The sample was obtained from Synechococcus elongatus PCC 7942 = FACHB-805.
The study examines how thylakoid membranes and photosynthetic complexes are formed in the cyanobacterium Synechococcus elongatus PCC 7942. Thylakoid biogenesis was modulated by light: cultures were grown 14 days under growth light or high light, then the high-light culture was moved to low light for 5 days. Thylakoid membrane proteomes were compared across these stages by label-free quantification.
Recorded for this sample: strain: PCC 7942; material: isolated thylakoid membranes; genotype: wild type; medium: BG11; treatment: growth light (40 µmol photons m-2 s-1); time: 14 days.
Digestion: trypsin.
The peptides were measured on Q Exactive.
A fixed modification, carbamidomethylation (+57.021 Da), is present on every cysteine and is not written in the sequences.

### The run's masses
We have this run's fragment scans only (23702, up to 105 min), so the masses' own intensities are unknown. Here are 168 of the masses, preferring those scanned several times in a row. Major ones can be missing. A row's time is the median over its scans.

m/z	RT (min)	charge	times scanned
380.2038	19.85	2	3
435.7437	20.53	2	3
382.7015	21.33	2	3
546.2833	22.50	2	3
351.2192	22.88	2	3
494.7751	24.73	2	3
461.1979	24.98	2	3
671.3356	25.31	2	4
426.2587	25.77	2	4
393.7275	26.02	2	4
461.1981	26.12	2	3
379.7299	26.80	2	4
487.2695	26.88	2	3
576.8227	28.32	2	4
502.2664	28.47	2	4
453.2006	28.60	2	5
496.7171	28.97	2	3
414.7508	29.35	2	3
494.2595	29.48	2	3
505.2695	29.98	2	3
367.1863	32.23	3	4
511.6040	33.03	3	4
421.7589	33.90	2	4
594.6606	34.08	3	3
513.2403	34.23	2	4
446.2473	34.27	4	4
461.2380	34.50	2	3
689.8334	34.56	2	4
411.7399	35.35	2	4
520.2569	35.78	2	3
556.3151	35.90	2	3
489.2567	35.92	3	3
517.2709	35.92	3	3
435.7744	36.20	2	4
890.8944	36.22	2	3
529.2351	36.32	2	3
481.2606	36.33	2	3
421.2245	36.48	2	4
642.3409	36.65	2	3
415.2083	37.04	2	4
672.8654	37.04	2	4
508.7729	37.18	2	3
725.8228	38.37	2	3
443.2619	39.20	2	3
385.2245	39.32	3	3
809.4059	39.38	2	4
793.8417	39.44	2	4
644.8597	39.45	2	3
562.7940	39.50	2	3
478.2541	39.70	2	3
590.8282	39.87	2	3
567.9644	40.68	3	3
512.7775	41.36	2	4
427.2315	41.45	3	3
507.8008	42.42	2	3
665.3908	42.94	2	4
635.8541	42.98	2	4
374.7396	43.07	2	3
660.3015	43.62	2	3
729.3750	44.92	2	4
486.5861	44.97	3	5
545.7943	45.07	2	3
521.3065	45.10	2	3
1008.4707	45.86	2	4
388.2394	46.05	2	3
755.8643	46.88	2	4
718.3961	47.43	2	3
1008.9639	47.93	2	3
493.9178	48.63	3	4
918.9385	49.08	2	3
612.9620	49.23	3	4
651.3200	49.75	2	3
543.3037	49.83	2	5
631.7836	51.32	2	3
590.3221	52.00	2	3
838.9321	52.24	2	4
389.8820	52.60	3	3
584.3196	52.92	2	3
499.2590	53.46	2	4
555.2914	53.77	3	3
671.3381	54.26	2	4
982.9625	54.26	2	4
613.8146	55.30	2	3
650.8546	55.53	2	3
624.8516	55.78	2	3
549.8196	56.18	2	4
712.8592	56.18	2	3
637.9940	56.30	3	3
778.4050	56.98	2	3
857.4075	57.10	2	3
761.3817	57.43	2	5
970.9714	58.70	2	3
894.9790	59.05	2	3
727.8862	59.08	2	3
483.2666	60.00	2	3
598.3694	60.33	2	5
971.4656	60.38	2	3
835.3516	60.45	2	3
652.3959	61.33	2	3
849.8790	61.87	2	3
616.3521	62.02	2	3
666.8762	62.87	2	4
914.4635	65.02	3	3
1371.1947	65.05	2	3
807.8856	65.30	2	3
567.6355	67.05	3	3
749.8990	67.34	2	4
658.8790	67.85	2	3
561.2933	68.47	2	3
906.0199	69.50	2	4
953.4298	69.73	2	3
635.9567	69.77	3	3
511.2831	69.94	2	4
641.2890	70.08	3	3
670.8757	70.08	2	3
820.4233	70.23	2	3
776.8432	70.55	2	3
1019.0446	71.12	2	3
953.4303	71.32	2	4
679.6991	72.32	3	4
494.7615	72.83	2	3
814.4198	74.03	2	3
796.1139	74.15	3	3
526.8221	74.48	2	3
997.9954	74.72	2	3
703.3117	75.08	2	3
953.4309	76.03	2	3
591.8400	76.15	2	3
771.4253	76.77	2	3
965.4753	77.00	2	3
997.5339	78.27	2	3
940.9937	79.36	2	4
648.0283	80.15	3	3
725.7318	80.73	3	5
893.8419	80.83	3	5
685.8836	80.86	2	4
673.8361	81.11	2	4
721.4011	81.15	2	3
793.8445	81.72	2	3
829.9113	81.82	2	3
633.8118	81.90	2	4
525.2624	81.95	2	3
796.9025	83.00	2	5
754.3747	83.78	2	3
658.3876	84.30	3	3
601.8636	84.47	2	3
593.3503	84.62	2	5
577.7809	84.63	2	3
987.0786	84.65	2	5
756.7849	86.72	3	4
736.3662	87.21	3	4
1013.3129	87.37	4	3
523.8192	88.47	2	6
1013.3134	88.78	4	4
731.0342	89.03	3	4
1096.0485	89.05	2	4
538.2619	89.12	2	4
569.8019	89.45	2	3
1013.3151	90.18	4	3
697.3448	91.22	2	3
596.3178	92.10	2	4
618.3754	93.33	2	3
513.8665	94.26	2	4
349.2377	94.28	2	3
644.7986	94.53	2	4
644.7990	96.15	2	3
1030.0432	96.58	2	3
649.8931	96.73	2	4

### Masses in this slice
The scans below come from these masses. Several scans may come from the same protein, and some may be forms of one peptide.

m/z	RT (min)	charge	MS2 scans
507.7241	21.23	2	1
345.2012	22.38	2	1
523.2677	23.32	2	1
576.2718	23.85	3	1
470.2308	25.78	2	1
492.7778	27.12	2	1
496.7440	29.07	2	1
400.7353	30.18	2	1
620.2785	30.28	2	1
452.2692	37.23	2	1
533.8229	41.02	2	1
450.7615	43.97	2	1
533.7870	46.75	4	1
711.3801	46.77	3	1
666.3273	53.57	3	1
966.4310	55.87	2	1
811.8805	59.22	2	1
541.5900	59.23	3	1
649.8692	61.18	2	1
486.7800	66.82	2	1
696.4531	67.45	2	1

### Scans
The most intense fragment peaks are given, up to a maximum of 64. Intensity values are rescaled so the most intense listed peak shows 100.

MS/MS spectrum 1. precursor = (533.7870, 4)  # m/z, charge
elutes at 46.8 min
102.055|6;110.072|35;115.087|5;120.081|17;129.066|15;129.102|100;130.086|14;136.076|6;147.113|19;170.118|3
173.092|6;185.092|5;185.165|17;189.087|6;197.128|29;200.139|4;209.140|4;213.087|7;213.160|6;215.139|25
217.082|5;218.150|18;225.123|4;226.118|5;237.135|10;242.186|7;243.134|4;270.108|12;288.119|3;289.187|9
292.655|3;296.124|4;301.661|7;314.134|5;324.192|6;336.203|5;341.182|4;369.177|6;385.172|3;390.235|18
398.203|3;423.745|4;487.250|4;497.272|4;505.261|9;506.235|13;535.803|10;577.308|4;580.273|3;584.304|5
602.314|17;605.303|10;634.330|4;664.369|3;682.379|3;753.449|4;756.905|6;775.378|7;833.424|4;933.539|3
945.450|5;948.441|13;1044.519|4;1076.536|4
Interpretation: EIVIKPGDVHVLDDPDTAAK, probability 0.99
From: DNA-directed RNA polymerase subunit beta' (rpoC2, Q31N15)
Peak labels:
- 102.06: a(1)
- 110.07: imm(H)
- 129.10: y(1)-H2O
- 130.09: y(1)-NH3
- 147.11: y(1)
- 200.14: y(2)-H2O
- 215.14: a(2)
- 218.15: y(2)
- 225.12: b(2)-H2O
- 243.13: b(2)
- 270.11: int. PGD
- 288.12: int. DTA
- 289.19: y(3)
- 292.66: y(6)-H2O^2
- 296.12: int. PDT-H2O
- 301.66: y(6)^2
- 314.13: int. PDT
- 324.19: b(3)-H2O
- 336.20: int. VHV
- 369.18: int. PGDV
- 385.17: int. PDTA
- 390.24: y(4)
- 398.20: int. KPGD
- 487.25: y(5)-H2O
- 505.26: y(5)
- 506.24: int. PGDVH
- 535.80: b(10)-H2O^2
- 584.30: y(6)-H2O
- 602.31: y(6)
- 605.30: int. PGDVHV
- 756.91: b(14)-H2O^2
- 775.38: y(15)^2
- 933.54: b(9)-H2O
- 945.45: y(9)
- 1044.52: y(10)

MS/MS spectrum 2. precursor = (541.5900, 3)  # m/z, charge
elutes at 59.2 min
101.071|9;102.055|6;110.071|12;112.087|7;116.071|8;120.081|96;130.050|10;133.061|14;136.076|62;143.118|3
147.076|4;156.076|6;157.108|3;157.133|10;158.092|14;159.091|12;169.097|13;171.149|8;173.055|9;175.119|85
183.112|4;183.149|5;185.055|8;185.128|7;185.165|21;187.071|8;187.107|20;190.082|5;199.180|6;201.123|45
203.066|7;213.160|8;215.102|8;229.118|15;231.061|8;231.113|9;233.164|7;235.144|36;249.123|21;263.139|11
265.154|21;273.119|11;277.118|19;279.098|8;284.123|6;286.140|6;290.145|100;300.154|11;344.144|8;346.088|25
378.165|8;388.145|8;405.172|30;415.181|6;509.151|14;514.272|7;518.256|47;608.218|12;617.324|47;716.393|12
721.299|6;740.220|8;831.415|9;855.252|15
Interpretation: VYDDDLADVVIDDR, probability 0.99
From: DNA-directed RNA polymerase subunit beta' (rpoC2, Q31N15)
Peak labels:
- 112.09: imm(R-NH3)
- 136.08: imm(Y)
- 157.11: y(1)-H2O
- 157.13: int. LA-CO
- 158.09: y(1)-NH3
- 175.12: y(1)
- 185.13: int. LA
- 185.17: int. VI-CO
- 187.07: int. AD
- 187.11: int. DV-CO
- 201.12: int. DL-CO
- 203.07: int. DD-CO
- 213.16: int. VI
- 215.10: int. DV
- 229.12: int. DL
- 231.06: int. DD
- 235.14: a(2)
- 263.14: b(2)
- 273.12: y(2)-NH3
- 279.10: int. YD
- 286.14: int. ADV
- 290.15: y(2)
- 300.15: int. DLA
- 344.14: int. DDL
- 346.09: int. DDD
- 378.17: b(3)
- 388.15: y(3)-NH3
- 405.17: y(3)
- 415.18: int. DDLA
- 509.15: int. YDDD
- 518.26: y(4)
- 608.22: b(5)
- 617.32: y(5)
- 716.39: y(6)
- 721.30: b(6)
- 831.42: y(7)

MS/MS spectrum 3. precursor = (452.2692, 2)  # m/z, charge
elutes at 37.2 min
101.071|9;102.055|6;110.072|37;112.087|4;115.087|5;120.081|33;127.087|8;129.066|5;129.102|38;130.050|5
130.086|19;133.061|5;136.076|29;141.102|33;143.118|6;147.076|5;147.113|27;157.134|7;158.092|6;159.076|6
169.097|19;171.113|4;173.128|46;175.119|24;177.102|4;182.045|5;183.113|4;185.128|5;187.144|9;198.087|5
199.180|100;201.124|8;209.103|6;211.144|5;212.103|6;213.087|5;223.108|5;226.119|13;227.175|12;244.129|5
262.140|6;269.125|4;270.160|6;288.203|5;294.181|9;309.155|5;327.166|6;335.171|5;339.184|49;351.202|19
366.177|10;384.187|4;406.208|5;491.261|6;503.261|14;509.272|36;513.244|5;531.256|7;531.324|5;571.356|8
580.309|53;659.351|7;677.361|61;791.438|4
Interpretation: LIPAGTGFK, probability 0.99
From: DNA-directed RNA polymerase subunit beta' (rpoC2, Q31N15)
Peak labels:
- 101.07: int. AG-CO
- 120.08: imm(F)
- 129.07: int. AG
- 129.10: y(1)-H2O
- 130.09: y(1)-NH3
- 141.10: int. PA-CO
- 147.11: y(1)
- 159.08: int. GT
- 169.10: int. PA
- 199.18: a(2)
- 211.14: int. IP
- 226.12: int. PAG
- 227.18: b(2)
- 294.18: y(2)
- 327.17: int. PAGT
- 339.18: y(7)^2
- 351.20: y(3)
- 384.19: int. PAGTG
- 491.26: y(5)-H2O
- 509.27: y(5)
- 531.26: int. PAGTGF
- 580.31: y(6)
- 659.35: y(7)-H2O
- 677.36: y(7)

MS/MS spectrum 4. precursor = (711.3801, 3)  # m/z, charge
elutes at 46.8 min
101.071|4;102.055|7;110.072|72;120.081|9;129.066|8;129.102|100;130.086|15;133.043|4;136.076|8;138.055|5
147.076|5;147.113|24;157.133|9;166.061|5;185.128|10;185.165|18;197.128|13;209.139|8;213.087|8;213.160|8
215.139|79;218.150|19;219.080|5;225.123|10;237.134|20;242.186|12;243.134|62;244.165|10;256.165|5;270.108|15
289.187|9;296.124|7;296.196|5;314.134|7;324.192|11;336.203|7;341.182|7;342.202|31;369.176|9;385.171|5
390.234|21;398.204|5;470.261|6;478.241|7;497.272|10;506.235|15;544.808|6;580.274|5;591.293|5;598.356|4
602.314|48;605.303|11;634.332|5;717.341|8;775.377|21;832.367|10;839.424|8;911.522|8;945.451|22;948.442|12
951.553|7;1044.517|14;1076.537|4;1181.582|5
Same neutral mass as scan 1, at another charge and at about the same time. Shared peaks include that scan's y(1), y(2), y(3), y(4), y(6), y(9), y(10) and y(15)^2.
Interpretation: EIVIKPGDVHVLDDPDTAAK, probability 0.99
From: DNA-directed RNA polymerase subunit beta' (rpoC2, Q31N15)
Peak labels:
- 102.06: a(1)
- 110.07: imm(H)
- 129.10: y(1)-H2O
- 130.09: y(1)-NH3
- 147.11: y(1)
- 185.17: int. IV-CO
- 209.14: int. VH-CO
- 213.09: int. DP
- 213.16: int. IV
- 215.14: a(2)
- 218.15: y(2)
- 225.12: b(2)-H2O
- 237.13: int. VH
- 242.19: int. IK
- 243.13: b(2)
- 270.11: int. PGD
- 289.19: y(3)
- 296.12: int. PDT-H2O
- 314.13: int. PDT
- 324.19: b(3)-H2O
- 336.20: int. VHV
- 342.20: b(3)
- 369.18: int. PGDV
- 385.17: int. PDTA
- 390.23: y(4)
- 398.20: int. KPGD
- 506.24: int. PGDVH
- 544.81: b(10)^2
- 591.29: y(11)^2
- 602.31: y(6)
- 605.30: int. PGDVHV
- 717.34: y(7)
- 775.38: y(15)^2
- 832.37: y(8)
- 839.42: y(16)^2
- 945.45: y(9)
- 951.55: b(9)
- 1044.52: y(10)
- 1181.58: y(11)

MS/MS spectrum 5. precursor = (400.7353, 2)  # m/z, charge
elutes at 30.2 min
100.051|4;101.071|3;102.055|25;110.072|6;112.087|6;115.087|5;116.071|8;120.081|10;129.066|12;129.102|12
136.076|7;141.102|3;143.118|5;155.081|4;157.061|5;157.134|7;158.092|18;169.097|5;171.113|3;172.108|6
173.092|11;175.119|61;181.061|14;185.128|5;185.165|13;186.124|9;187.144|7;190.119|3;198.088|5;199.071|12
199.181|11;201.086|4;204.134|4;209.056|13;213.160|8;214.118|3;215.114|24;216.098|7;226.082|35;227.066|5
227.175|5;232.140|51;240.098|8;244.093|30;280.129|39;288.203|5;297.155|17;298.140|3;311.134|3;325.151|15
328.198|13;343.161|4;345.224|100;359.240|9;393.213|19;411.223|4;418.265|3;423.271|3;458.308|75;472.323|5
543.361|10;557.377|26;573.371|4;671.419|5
Interpretation: ENVIIGR, probability 0.99
From: DNA-directed RNA polymerase subunit beta' (rpoC2, Q31N15)
Peak labels:
- 102.06: a(1)
- 112.09: imm(R-NH3)
- 143.12: int. IG-CO
- 158.09: y(1)-NH3
- 171.11: int. IG
- 175.12: y(1)
- 185.17: int. VI-CO
- 186.12: int. NV-CO
- 199.18: int. II-CO
- 213.16: int. VI
- 214.12: int. NV
- 215.11: y(2)-NH3
- 216.10: a(2)
- 226.08: b(2)-H2O
- 227.07: b(2)-NH3
- 227.18: int. II
- 232.14: y(2)
- 244.09: b(2)
- 325.15: b(3)-H2O
- 328.20: y(3)-NH3
- 343.16: b(3)
- 345.22: y(3)
- 458.31: y(4)
- 557.38: y(5)
- 671.42: y(6)

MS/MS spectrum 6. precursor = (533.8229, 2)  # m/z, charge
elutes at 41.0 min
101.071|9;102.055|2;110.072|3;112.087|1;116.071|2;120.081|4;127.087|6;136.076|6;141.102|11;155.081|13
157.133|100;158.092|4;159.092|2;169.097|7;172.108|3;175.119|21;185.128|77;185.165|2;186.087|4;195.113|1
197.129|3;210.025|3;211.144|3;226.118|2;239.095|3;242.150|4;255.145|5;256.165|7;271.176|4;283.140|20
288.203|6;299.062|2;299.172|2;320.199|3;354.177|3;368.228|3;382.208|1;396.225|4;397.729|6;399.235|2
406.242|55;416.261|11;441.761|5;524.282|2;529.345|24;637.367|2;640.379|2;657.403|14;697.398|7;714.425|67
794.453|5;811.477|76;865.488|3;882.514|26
Interpretation: AIAPGQLQLR, probability 0.99
From: DNA-directed RNA polymerase subunit beta' (rpoC2, Q31N15)
Peak labels:
- 101.07: imm(Q)
- 112.09: imm(R-NH3)
- 127.09: int. PG-CO
- 141.10: int. AP-CO
- 155.08: int. PG
- 157.13: a(2)
- 158.09: y(1)-NH3
- 169.10: int. AP
- 175.12: y(1)
- 185.13: b(2)
- 186.09: int. GQ
- 226.12: int. APG
- 242.15: int. QL
- 256.17: b(3)
- 271.18: y(2)-NH3
- 283.14: int. PGQ
- 288.20: y(2)
- 299.17: int. GQL
- 354.18: int. APGQ
- 396.23: int. PGQL
- 397.73: y(7)-NH3^2
- 399.24: y(3)-NH3
- 406.24: y(7)^2
- 416.26: y(3)
- 441.76: y(8)^2
- 524.28: int. PGQLQ
- 529.35: y(4)
- 637.37: int. PGQLQL
- 640.38: y(5)-NH3
- 657.40: y(5)
- 697.40: y(6)-NH3
- 714.43: y(6)
- 794.45: y(7)-NH3
- 811.48: y(7)
- 865.49: y(8)-NH3
- 882.51: y(8)

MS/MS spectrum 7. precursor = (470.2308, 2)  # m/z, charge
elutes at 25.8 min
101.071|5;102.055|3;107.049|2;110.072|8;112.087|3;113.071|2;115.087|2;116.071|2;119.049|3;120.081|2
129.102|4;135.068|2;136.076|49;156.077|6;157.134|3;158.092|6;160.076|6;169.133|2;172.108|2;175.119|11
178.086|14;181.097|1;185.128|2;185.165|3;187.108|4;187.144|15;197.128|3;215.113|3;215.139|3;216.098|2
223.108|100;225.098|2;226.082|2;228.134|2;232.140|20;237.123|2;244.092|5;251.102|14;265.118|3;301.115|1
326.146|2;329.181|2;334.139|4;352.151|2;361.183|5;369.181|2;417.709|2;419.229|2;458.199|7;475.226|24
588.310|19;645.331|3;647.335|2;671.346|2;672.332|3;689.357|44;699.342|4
Interpretation: SYTLNEGR, probability 0.99
From: DNA-directed RNA polymerase subunit beta' (rpoC2, Q31N15)
Peak labels:
- 102.06: imm(E)
- 112.09: imm(R-NH3)
- 136.08: imm(Y)
- 158.09: y(1)-NH3
- 175.12: y(1)
- 187.14: int. TL-CO
- 197.13: int. TL-H2O
- 215.11: y(2)-NH3
- 215.14: int. TL
- 216.10: int. NE-CO
- 223.11: a(2)
- 226.08: int. NE-H2O
- 228.13: int. LN
- 232.14: y(2)
- 237.12: int. YT-CO
- 244.09: int. NE
- 251.10: b(2)
- 265.12: int. YT
- 301.12: int. NEG
- 329.18: int. TLN
- 334.14: b(3)-H2O
- 352.15: b(3)
- 361.18: y(3)
- 417.71: y(7)-H2O^2
- 458.20: y(4)-NH3
- 475.23: y(4)
- 588.31: y(5)
- 671.35: y(6)-H2O
- 672.33: y(6)-NH3
- 689.36: y(6)

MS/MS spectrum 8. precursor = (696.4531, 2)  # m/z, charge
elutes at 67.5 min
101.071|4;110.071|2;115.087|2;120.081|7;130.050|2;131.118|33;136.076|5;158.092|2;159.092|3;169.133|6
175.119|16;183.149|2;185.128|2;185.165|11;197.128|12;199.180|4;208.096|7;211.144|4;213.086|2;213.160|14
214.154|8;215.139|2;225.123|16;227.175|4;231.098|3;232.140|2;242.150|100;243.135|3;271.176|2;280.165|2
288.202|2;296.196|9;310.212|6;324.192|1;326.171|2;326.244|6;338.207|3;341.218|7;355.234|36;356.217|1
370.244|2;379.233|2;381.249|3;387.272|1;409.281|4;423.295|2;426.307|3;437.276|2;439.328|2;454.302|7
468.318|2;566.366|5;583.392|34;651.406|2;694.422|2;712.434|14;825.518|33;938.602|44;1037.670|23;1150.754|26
Interpretation: LQLVIIEPVVIR, probability 0.99
From: DNA-directed RNA polymerase subunit beta' (rpoC2, Q31N15)
Peak labels:
- 101.07: imm(Q)
- 158.09: y(1)-NH3
- 169.13: int. PV-CO
- 175.12: y(1)
- 185.17: int. LV-CO
- 197.13: int. PV
- 199.18: int. II-CO
- 213.16: int. LV
- 214.15: a(2)
- 215.14: int. IE-CO
- 225.12: b(2)-NH3
- 227.18: int. II
- 242.15: b(2)
- 243.14: int. IE
- 271.18: y(2)-NH3
- 288.20: y(2)
- 296.20: int. PVV
- 326.17: int. EPV
- 326.24: int. LVI
- 338.21: b(3)-NH3
- 341.22: int. QLV
- 355.23: b(3)
- 356.22: int. IIE
- 370.24: y(3)-NH3
- 387.27: y(3)
- 409.28: int. PVVI
- 426.31: a(4)
- 437.28: b(4)-NH3
- 439.33: int. LVII
- 454.30: b(4)
- 566.37: y(5)-NH3
- 583.39: y(5)
- 694.42: y(6)-H2O
- 712.43: y(6)
- 825.52: y(7)
- 938.60: y(8)
- 1037.67: y(9)
- 1150.75: y(10)

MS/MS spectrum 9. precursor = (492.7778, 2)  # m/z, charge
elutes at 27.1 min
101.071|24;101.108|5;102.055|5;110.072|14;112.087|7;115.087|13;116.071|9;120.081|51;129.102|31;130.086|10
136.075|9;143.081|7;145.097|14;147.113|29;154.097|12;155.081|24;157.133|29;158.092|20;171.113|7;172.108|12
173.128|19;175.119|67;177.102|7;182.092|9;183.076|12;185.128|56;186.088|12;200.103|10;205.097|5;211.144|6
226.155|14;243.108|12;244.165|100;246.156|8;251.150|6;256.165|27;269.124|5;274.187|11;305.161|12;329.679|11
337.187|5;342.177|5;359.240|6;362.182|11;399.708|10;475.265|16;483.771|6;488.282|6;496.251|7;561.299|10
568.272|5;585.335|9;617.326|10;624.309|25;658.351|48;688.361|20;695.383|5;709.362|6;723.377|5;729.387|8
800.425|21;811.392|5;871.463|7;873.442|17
Interpretation: unknown

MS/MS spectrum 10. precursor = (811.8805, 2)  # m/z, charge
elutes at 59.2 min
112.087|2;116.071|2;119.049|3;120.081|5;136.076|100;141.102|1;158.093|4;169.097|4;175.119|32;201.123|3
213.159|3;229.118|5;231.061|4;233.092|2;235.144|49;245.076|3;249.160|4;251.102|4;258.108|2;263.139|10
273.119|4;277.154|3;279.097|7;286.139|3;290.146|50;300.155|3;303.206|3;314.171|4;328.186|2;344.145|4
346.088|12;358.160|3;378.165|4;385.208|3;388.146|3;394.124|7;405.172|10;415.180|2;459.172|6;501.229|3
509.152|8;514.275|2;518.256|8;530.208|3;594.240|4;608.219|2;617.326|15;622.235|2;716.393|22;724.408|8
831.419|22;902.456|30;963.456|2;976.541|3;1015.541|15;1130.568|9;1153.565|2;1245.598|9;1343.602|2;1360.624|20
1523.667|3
Same neutral mass as scan 2, at another charge and at about the same time. Shared peaks include scan 2's b(5), y(1), y(2), y(3), y(4), y(5), y(6) and y(7).
Interpretation: VYDDDLADVVIDDR, probability 0.99
From: DNA-directed RNA polymerase subunit beta' (rpoC2, Q31N15)
Peak labels:
- 112.09: imm(R-NH3)
- 136.08: imm(Y)
- 158.09: y(1)-NH3
- 175.12: y(1)
- 201.12: int. DL-CO
- 213.16: int. VI
- 229.12: int. DL
- 231.06: int. DD
- 235.14: a(2)
- 251.10: int. YD-CO
- 263.14: b(2)
- 273.12: y(2)-NH3
- 279.10: int. YD
- 286.14: int. ADV
- 290.15: y(2)
- 300.16: int. DLA
- 314.17: int. DVV
- 328.19: int. VID
- 344.15: int. DDL
- 346.09: int. DDD
- 378.17: b(3)
- 385.21: int. ADVV
- 388.15: y(3)-NH3
- 394.12: int. YDD
- 405.17: y(3)
- 415.18: int. DDLA
- 459.17: int. DDDL
- 501.23: y(4)-NH3
- 509.15: int. YDDD
- 518.26: y(4)
- 608.22: b(5)
- 617.33: y(5)
- 716.39: y(6)
- 831.42: y(7)
- 902.46: y(8)
- 1015.54: y(9)
- 1130.57: y(10)
- 1245.60: y(11)
- 1343.60: y(12)-NH3
- 1360.62: y(12)

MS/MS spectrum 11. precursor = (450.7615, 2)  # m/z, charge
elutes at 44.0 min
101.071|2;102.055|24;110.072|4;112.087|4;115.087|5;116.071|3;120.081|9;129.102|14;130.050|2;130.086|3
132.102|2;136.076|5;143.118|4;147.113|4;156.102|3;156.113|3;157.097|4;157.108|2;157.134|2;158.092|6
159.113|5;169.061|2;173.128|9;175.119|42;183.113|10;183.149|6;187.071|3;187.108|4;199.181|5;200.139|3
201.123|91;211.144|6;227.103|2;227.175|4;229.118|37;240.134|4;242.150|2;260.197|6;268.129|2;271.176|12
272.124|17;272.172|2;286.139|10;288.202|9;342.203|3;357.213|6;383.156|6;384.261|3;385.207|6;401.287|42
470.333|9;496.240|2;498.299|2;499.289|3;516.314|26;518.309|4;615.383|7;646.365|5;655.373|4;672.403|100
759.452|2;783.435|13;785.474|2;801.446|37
Interpretation: VEGVDLLR, probability 0.99
From: DNA-directed RNA polymerase subunit beta' (rpoC2, Q31N15)
Peak labels:
- 102.06: imm(E)
- 112.09: imm(R-NH3)
- 129.10: int. GV-CO
- 157.10: int. GV
- 157.11: y(1)-H2O
- 158.09: y(1)-NH3
- 169.06: int. EG-H2O
- 175.12: y(1)
- 187.07: int. EG
- 199.18: int. LL-CO
- 201.12: a(2)
- 227.18: int. LL
- 229.12: b(2)
- 268.13: b(3)-H2O
- 271.18: y(2)-NH3
- 272.12: int. GVD
- 286.14: b(3)
- 288.20: y(2)
- 342.20: int. DLL
- 357.21: a(4)
- 384.26: y(3)-NH3
- 385.21: b(4)
- 401.29: y(3)
- 498.30: y(4)-H2O
- 499.29: y(4)-NH3
- 516.31: y(4)
- 615.38: y(5)
- 655.37: y(6)-NH3
- 672.40: y(6)
- 783.44: y(7)-H2O
- 801.45: y(7)

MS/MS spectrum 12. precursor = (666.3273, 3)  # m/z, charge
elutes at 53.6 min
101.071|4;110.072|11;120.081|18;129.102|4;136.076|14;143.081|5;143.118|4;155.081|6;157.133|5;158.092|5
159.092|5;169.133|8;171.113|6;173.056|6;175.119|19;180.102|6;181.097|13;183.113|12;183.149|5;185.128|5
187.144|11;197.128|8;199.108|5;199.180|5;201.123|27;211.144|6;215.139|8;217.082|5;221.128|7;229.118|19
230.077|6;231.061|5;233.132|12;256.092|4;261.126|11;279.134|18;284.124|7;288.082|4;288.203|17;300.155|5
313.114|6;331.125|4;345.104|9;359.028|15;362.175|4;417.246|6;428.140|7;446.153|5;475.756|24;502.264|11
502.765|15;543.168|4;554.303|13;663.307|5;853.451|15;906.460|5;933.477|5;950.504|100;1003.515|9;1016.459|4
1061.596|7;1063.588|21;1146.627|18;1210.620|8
Interpretation: IDDGGDTIM(ox)LPGELHELR, probability 0.99
From: DNA-directed RNA polymerase subunit beta' (rpoC2, Q31N15)
Peak labels:
- 110.07: imm(H)
- 155.08: int. PG
- 158.09: y(1)-NH3
- 173.06: int. DG
- 175.12: y(1)
- 183.15: int. LP-CO
- 187.14: int. TI-CO
- 197.13: int. TI-H2O
- 201.12: a(2)
- 211.14: int. LP
- 215.14: int. TI
- 217.08: int. DT
- 229.12: b(2)
- 230.08: int. DGG
- 231.06: int. DD
- 233.13: int. IM(ox)-CO
- 261.13: int. IM(ox)
- 284.12: int. PGE
- 288.08: int. DDG
- 288.20: y(2)
- 300.16: int. GEL
- 331.13: int. GGDT
- 345.10: int. DDGG
- 362.18: int. TIM(ox)
- 417.25: y(3)
- 475.76: y(8)^2
- 554.30: y(4)
- 663.31: int. PGELHE
- 853.45: y(7)
- 933.48: y(8)-NH3
- 950.50: y(8)
- 1063.59: y(9)
- 1146.63: y(10)-CH4SO
- 1210.62: y(10)

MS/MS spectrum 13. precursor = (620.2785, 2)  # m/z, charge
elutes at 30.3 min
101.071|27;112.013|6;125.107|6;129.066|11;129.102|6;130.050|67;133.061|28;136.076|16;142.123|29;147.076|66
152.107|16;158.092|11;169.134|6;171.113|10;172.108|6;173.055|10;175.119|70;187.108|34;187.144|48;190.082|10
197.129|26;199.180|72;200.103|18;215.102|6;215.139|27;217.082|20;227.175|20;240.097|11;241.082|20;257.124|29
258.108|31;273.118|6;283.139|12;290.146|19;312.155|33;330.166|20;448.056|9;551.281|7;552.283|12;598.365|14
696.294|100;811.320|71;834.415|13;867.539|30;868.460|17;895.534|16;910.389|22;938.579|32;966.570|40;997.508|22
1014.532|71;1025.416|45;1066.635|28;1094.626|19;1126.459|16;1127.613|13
Interpretation: LTDVDGGYEDR, probability 0.99
From: DNA-directed RNA polymerase subunit beta' (rpoC2, Q31N15)
Peak labels:
- 136.08: imm(Y)
- 158.09: y(1)-NH3
- 175.12: y(1)
- 187.14: a(2)
- 197.13: b(2)-H2O
- 215.14: b(2)
- 273.12: y(2)-NH3
- 290.15: y(2)
- 312.16: b(3)-H2O
- 330.17: b(3)
- 696.29: y(6)
- 811.32: y(7)
- 910.39: y(8)
- 1025.42: y(9)
- 1126.46: y(10)

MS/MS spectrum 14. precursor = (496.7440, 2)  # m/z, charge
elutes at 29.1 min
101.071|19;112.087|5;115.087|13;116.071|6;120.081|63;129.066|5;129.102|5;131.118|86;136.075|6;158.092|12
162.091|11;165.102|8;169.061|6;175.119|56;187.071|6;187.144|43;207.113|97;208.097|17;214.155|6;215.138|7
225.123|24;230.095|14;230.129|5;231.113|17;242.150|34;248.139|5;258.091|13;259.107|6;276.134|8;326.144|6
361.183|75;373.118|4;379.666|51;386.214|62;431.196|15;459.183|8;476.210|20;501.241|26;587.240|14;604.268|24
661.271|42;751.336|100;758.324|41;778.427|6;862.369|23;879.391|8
Interpretation: LQFQDGER, probability 0.99
From: DNA-directed RNA polymerase subunit beta' (rpoC2, Q31N15)
Peak labels:
- 101.07: imm(Q)
- 112.09: imm(R-NH3)
- 120.08: imm(F)
- 158.09: y(1)-NH3
- 169.06: int. GE-H2O
- 175.12: y(1)
- 187.07: int. GE
- 214.16: a(2)
- 225.12: b(2)-NH3
- 230.10: y(4)-NH3^2
- 242.15: b(2)
- 248.14: int. QF-CO
- 276.13: int. QF
- 361.18: y(3)
- 431.20: y(7)-H2O^2
- 459.18: y(4)-NH3
- 476.21: y(4)
- 587.24: y(5)-NH3
- 604.27: y(5)
- 751.34: y(6)
- 862.37: y(7)-NH3
- 879.39: y(7)

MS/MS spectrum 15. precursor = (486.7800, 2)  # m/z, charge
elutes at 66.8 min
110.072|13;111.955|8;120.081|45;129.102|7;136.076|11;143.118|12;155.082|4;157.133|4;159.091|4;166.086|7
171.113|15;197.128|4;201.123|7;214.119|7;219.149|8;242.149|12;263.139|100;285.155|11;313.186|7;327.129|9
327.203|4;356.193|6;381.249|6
Interpretation: VAAALNGIPF, probability 0.99
From: Phosphoglycerate mutase (Synpcc7942_0485, Q31R02)
Peak labels:
- 120.08: imm(F)
- 143.12: a(2)
- 166.09: y(1)
- 171.11: b(2)
- 214.12: int. AAA
- 242.15: b(3)
- 263.14: y(2)
- 285.16: int. LNG
- 313.19: b(4)
- 327.20: int. AAAL
- 356.19: int. ALNG

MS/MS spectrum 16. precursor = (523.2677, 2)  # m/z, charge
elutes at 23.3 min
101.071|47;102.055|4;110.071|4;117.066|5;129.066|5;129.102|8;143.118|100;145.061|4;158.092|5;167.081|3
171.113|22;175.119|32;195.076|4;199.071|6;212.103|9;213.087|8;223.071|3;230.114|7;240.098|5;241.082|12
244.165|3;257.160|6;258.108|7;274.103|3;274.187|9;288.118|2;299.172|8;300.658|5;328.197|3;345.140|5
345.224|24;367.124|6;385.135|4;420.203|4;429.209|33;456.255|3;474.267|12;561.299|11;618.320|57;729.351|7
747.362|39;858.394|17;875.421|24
Interpretation: GIQEGSEAVR, probability 0.99
From: DNA-directed RNA polymerase subunit beta' (rpoC2, Q31N15)
Peak labels:
- 101.07: imm(Q)
- 102.06: imm(E)
- 117.07: int. GS-CO
- 143.12: a(2)
- 145.06: int. GS
- 158.09: y(1)-NH3
- 171.11: b(2)
- 175.12: y(1)
- 230.11: int. QE-CO
- 240.10: int. QE-H2O
- 257.16: y(2)-NH3
- 258.11: int. QE
- 274.10: int. EGS
- 274.19: y(2)
- 288.12: int. SEA
- 299.17: b(3)
- 300.66: y(6)-H2O^2
- 328.20: y(3)-NH3
- 345.14: int. GSEA
- 345.22: y(3)
- 429.21: y(8)-H2O^2
- 456.26: y(4)-H2O
- 474.27: y(4)
- 561.30: y(5)
- 618.32: y(6)
- 729.35: y(7)-H2O
- 747.36: y(7)
- 858.39: y(8)-NH3
- 875.42: y(8)

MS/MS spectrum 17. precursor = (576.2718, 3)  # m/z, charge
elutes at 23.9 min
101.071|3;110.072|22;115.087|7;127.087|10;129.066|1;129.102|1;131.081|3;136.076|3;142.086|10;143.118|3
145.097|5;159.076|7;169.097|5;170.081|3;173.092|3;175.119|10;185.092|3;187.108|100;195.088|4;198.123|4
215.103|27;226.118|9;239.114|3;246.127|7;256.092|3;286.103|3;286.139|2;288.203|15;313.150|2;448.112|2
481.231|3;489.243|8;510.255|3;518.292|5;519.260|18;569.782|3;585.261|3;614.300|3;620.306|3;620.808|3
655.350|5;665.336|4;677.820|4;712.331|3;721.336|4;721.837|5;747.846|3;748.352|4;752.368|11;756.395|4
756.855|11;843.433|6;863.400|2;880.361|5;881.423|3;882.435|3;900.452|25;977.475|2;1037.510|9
Interpretation: DVASDTTHGSTHTELR, probability 0.99
From: DNA-directed RNA polymerase subunit beta' (rpoC2, Q31N15)
Peak labels:
- 110.07: imm(H)
- 131.08: int. AS-CO
- 159.08: int. AS
- 175.12: y(1)
- 187.11: a(2)
- 195.09: int. HG
- 215.10: b(2)
- 239.11: int. TH
- 286.14: b(3)
- 288.20: y(2)
- 510.26: y(9)-H2O^2
- 518.29: y(4)
- 519.26: y(9)^2
- 569.78: y(10)^2
- 620.31: y(11)^2
- 620.81: y(11)^2 iso1
- 655.35: y(5)
- 677.82: y(12)^2
- 712.33: y(13)-H2O^2
- 721.34: y(13)^2
- 721.84: y(13)^2 iso1
- 747.85: y(14)-H2O^2
- 748.35: y(14)-H2O^2 iso1
- 756.40: y(6)
- 756.86: y(14)^2
- 843.43: y(7)
- 882.44: y(8)-H2O
- 900.45: y(8)
- 1037.51: y(9)

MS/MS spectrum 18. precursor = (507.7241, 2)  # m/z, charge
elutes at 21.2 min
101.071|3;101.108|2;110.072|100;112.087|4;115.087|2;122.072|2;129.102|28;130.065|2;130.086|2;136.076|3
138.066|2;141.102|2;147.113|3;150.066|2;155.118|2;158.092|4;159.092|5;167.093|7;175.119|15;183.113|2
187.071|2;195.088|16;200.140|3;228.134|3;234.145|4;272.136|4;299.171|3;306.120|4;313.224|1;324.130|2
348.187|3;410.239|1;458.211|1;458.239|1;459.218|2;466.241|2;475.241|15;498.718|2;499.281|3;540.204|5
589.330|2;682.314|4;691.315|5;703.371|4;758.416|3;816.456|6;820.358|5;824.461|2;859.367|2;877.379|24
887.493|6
Interpretation: HGETDWNR, probability 0.99
From: Phosphoglycerate mutase (Synpcc7942_0485, Q31R02)
Peak labels:
- 110.07: imm(H)
- 112.09: imm(R-NH3)
- 158.09: y(1)-NH3
- 159.09: imm(W)
- 167.09: a(2)
- 175.12: y(1)
- 187.07: int. GE
- 195.09: b(2)
- 272.14: y(2)-NH3
- 306.12: b(3)-H2O
- 324.13: b(3)
- 458.21: y(3)-NH3
- 475.24: y(3)
- 498.72: prec-H2O^2
- 540.20: b(5)
- 691.32: y(5)
- 820.36: y(6)
- 859.37: y(7)-H2O
- 877.38: y(7)

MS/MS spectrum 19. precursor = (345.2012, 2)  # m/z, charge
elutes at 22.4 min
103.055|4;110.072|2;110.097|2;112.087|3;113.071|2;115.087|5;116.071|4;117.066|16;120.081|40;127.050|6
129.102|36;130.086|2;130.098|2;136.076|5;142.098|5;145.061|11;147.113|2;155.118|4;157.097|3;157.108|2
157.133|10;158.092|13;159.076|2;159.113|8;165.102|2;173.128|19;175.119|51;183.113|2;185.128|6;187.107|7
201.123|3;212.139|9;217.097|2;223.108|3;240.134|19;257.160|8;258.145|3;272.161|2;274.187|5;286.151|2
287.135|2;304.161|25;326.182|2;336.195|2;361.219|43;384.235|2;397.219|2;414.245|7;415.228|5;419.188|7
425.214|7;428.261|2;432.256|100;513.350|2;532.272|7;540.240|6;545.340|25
Interpretation: no peptide assigned

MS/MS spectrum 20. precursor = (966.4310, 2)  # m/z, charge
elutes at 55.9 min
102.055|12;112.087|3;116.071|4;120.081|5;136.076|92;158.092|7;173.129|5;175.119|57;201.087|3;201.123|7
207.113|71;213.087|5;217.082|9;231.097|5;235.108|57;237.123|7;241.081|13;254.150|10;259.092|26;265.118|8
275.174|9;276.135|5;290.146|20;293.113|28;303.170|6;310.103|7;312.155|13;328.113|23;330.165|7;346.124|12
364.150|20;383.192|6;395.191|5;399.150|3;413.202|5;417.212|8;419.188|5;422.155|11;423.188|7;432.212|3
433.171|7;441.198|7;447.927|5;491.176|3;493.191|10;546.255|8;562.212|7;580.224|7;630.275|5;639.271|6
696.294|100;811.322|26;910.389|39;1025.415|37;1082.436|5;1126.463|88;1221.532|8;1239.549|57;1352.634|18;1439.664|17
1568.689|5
Relative to scan 13, this peptide measures about 692.31 Da heavier. Recurring here: that scan's y(1), y(2), y(6), y(7), y(8), y(9) and y(10).
Interpretation: AYEESLLTDVDGGYEDR, probability 0.99
From: DNA-directed RNA polymerase subunit beta' (rpoC2, Q31N15)
Peak labels:
- 102.06: imm(E)
- 112.09: imm(R-NH3)
- 136.08: imm(Y)
- 158.09: y(1)-NH3
- 173.13: int. SL-CO
- 175.12: y(1)
- 201.12: int. SL
- 207.11: a(2)
- 217.08: int. ES
- 231.10: int. EE-CO
- 235.11: b(2)
- 241.08: int. EE-H2O
- 259.09: int. EE
- 265.12: int. YE-CO
- 290.15: y(2)
- 293.11: int. YE
- 312.16: int. ESL-H2O
- 328.11: int. EES-H2O
- 330.17: int. ESL
- 346.12: int. EES
- 364.15: b(3)
- 419.19: y(3)
- 422.16: int. YEE
- 493.19: b(4)
- 562.21: b(5)-H2O
- 580.22: b(5)
- 639.27: y(5)
- 696.29: y(6)
- 811.32: y(7)
- 910.39: y(8)
- 1025.42: y(9)
- 1126.46: y(10)
- 1221.53: y(11)-H2O
- 1239.55: y(11)
- 1352.63: y(12)
- 1439.66: y(13)

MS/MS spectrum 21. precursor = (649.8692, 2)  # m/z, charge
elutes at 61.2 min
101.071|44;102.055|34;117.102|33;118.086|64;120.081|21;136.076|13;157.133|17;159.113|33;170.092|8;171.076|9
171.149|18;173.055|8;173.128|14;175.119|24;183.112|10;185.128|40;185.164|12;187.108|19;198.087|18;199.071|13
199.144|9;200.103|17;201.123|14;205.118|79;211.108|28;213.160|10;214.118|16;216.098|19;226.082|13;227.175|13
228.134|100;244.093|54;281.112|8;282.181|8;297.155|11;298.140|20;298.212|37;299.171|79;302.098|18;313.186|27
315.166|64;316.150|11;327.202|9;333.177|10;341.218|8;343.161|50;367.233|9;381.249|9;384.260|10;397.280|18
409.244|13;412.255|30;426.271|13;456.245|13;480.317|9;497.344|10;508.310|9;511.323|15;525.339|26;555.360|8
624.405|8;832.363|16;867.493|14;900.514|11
Interpretation: VQALLVNEVQSV, probability 0.99
From: DNA-directed RNA polymerase subunit beta' (rpoC2, Q31N15)
Peak labels:
- 101.07: imm(Q)
- 102.06: imm(E)
- 118.09: y(1)
- 187.11: y(2)-H2O
- 205.12: y(2)
- 211.11: b(2)-NH3
- 228.13: b(2)
- 298.21: int. ALL
- 299.17: b(3)
- 313.19: int. QAL
- 315.17: y(3)-H2O
- 316.15: y(3)-NH3
- 327.20: int. LVN
- 333.18: y(3)
- 343.16: int. VNE
- 384.26: a(4)
- 397.28: int. ALLV
- 412.26: b(4)
- 426.27: int. QALL
- 456.25: int. LVNE
- 497.34: a(5)
- 508.31: b(5)-NH3
- 525.34: b(5)
- 624.41: b(6)
- 867.49: b(8)

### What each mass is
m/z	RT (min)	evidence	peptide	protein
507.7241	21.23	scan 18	HGETDWNR	Phosphoglycerate mutase (Q31R02)
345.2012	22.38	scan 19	unknown	-
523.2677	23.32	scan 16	GIQEGSEAVR	rpoC2
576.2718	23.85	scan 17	DVASDTTHGSTHTELR	rpoC2
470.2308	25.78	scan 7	SYTLNEGR	rpoC2
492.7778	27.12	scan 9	unknown	-
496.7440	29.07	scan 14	LQFQDGER	rpoC2
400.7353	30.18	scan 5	ENVIIGR	rpoC2
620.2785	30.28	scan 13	LTDVDGGYEDR	rpoC2
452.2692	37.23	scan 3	LIPAGTGFK	rpoC2
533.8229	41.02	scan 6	AIAPGQLQLR	rpoC2
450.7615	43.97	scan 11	VEGVDLLR	rpoC2
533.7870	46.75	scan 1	EIVIKPGDVHVLDDPDTAAK	rpoC2
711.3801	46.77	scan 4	EIVIKPGDVHVLDDPDTAAK	rpoC2
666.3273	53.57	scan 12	IDDGGDTIM(ox)LPGELHELR	rpoC2
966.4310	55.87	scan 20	AYEESLLTDVDGGYEDR	rpoC2
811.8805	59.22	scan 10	VYDDDLADVVIDDR	rpoC2
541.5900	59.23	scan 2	VYDDDLADVVIDDR	rpoC2
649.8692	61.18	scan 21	VQALLVNEVQSV	rpoC2
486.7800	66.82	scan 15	VAAALNGIPF	Phosphoglycerate mutase (Q31R02)
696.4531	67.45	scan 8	LQLVIIEPVVIR	rpoC2

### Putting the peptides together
- Scans 1, 2, 3, 4, 5, 6, 7, 8, 10, 11, 12, 13, 14, 16, 17, 20 and 21: 15 peptides of DNA-directed RNA polymerase subunit beta' (rpoC2, Q31N15). These scans cover residues 685-704, 778-785, 789-796, 828-839, 841-856, 884-893, 942-951, 1102-1113, 1139-1156, 1222-1268 and 1272-1279 of its 1318 residues.
- Scans 15 and 18: 2 peptides of Phosphoglycerate mutase (Synpcc7942_0485, Q31R02). These scans cover residues 41-50 and 236-243 of its 445 residues.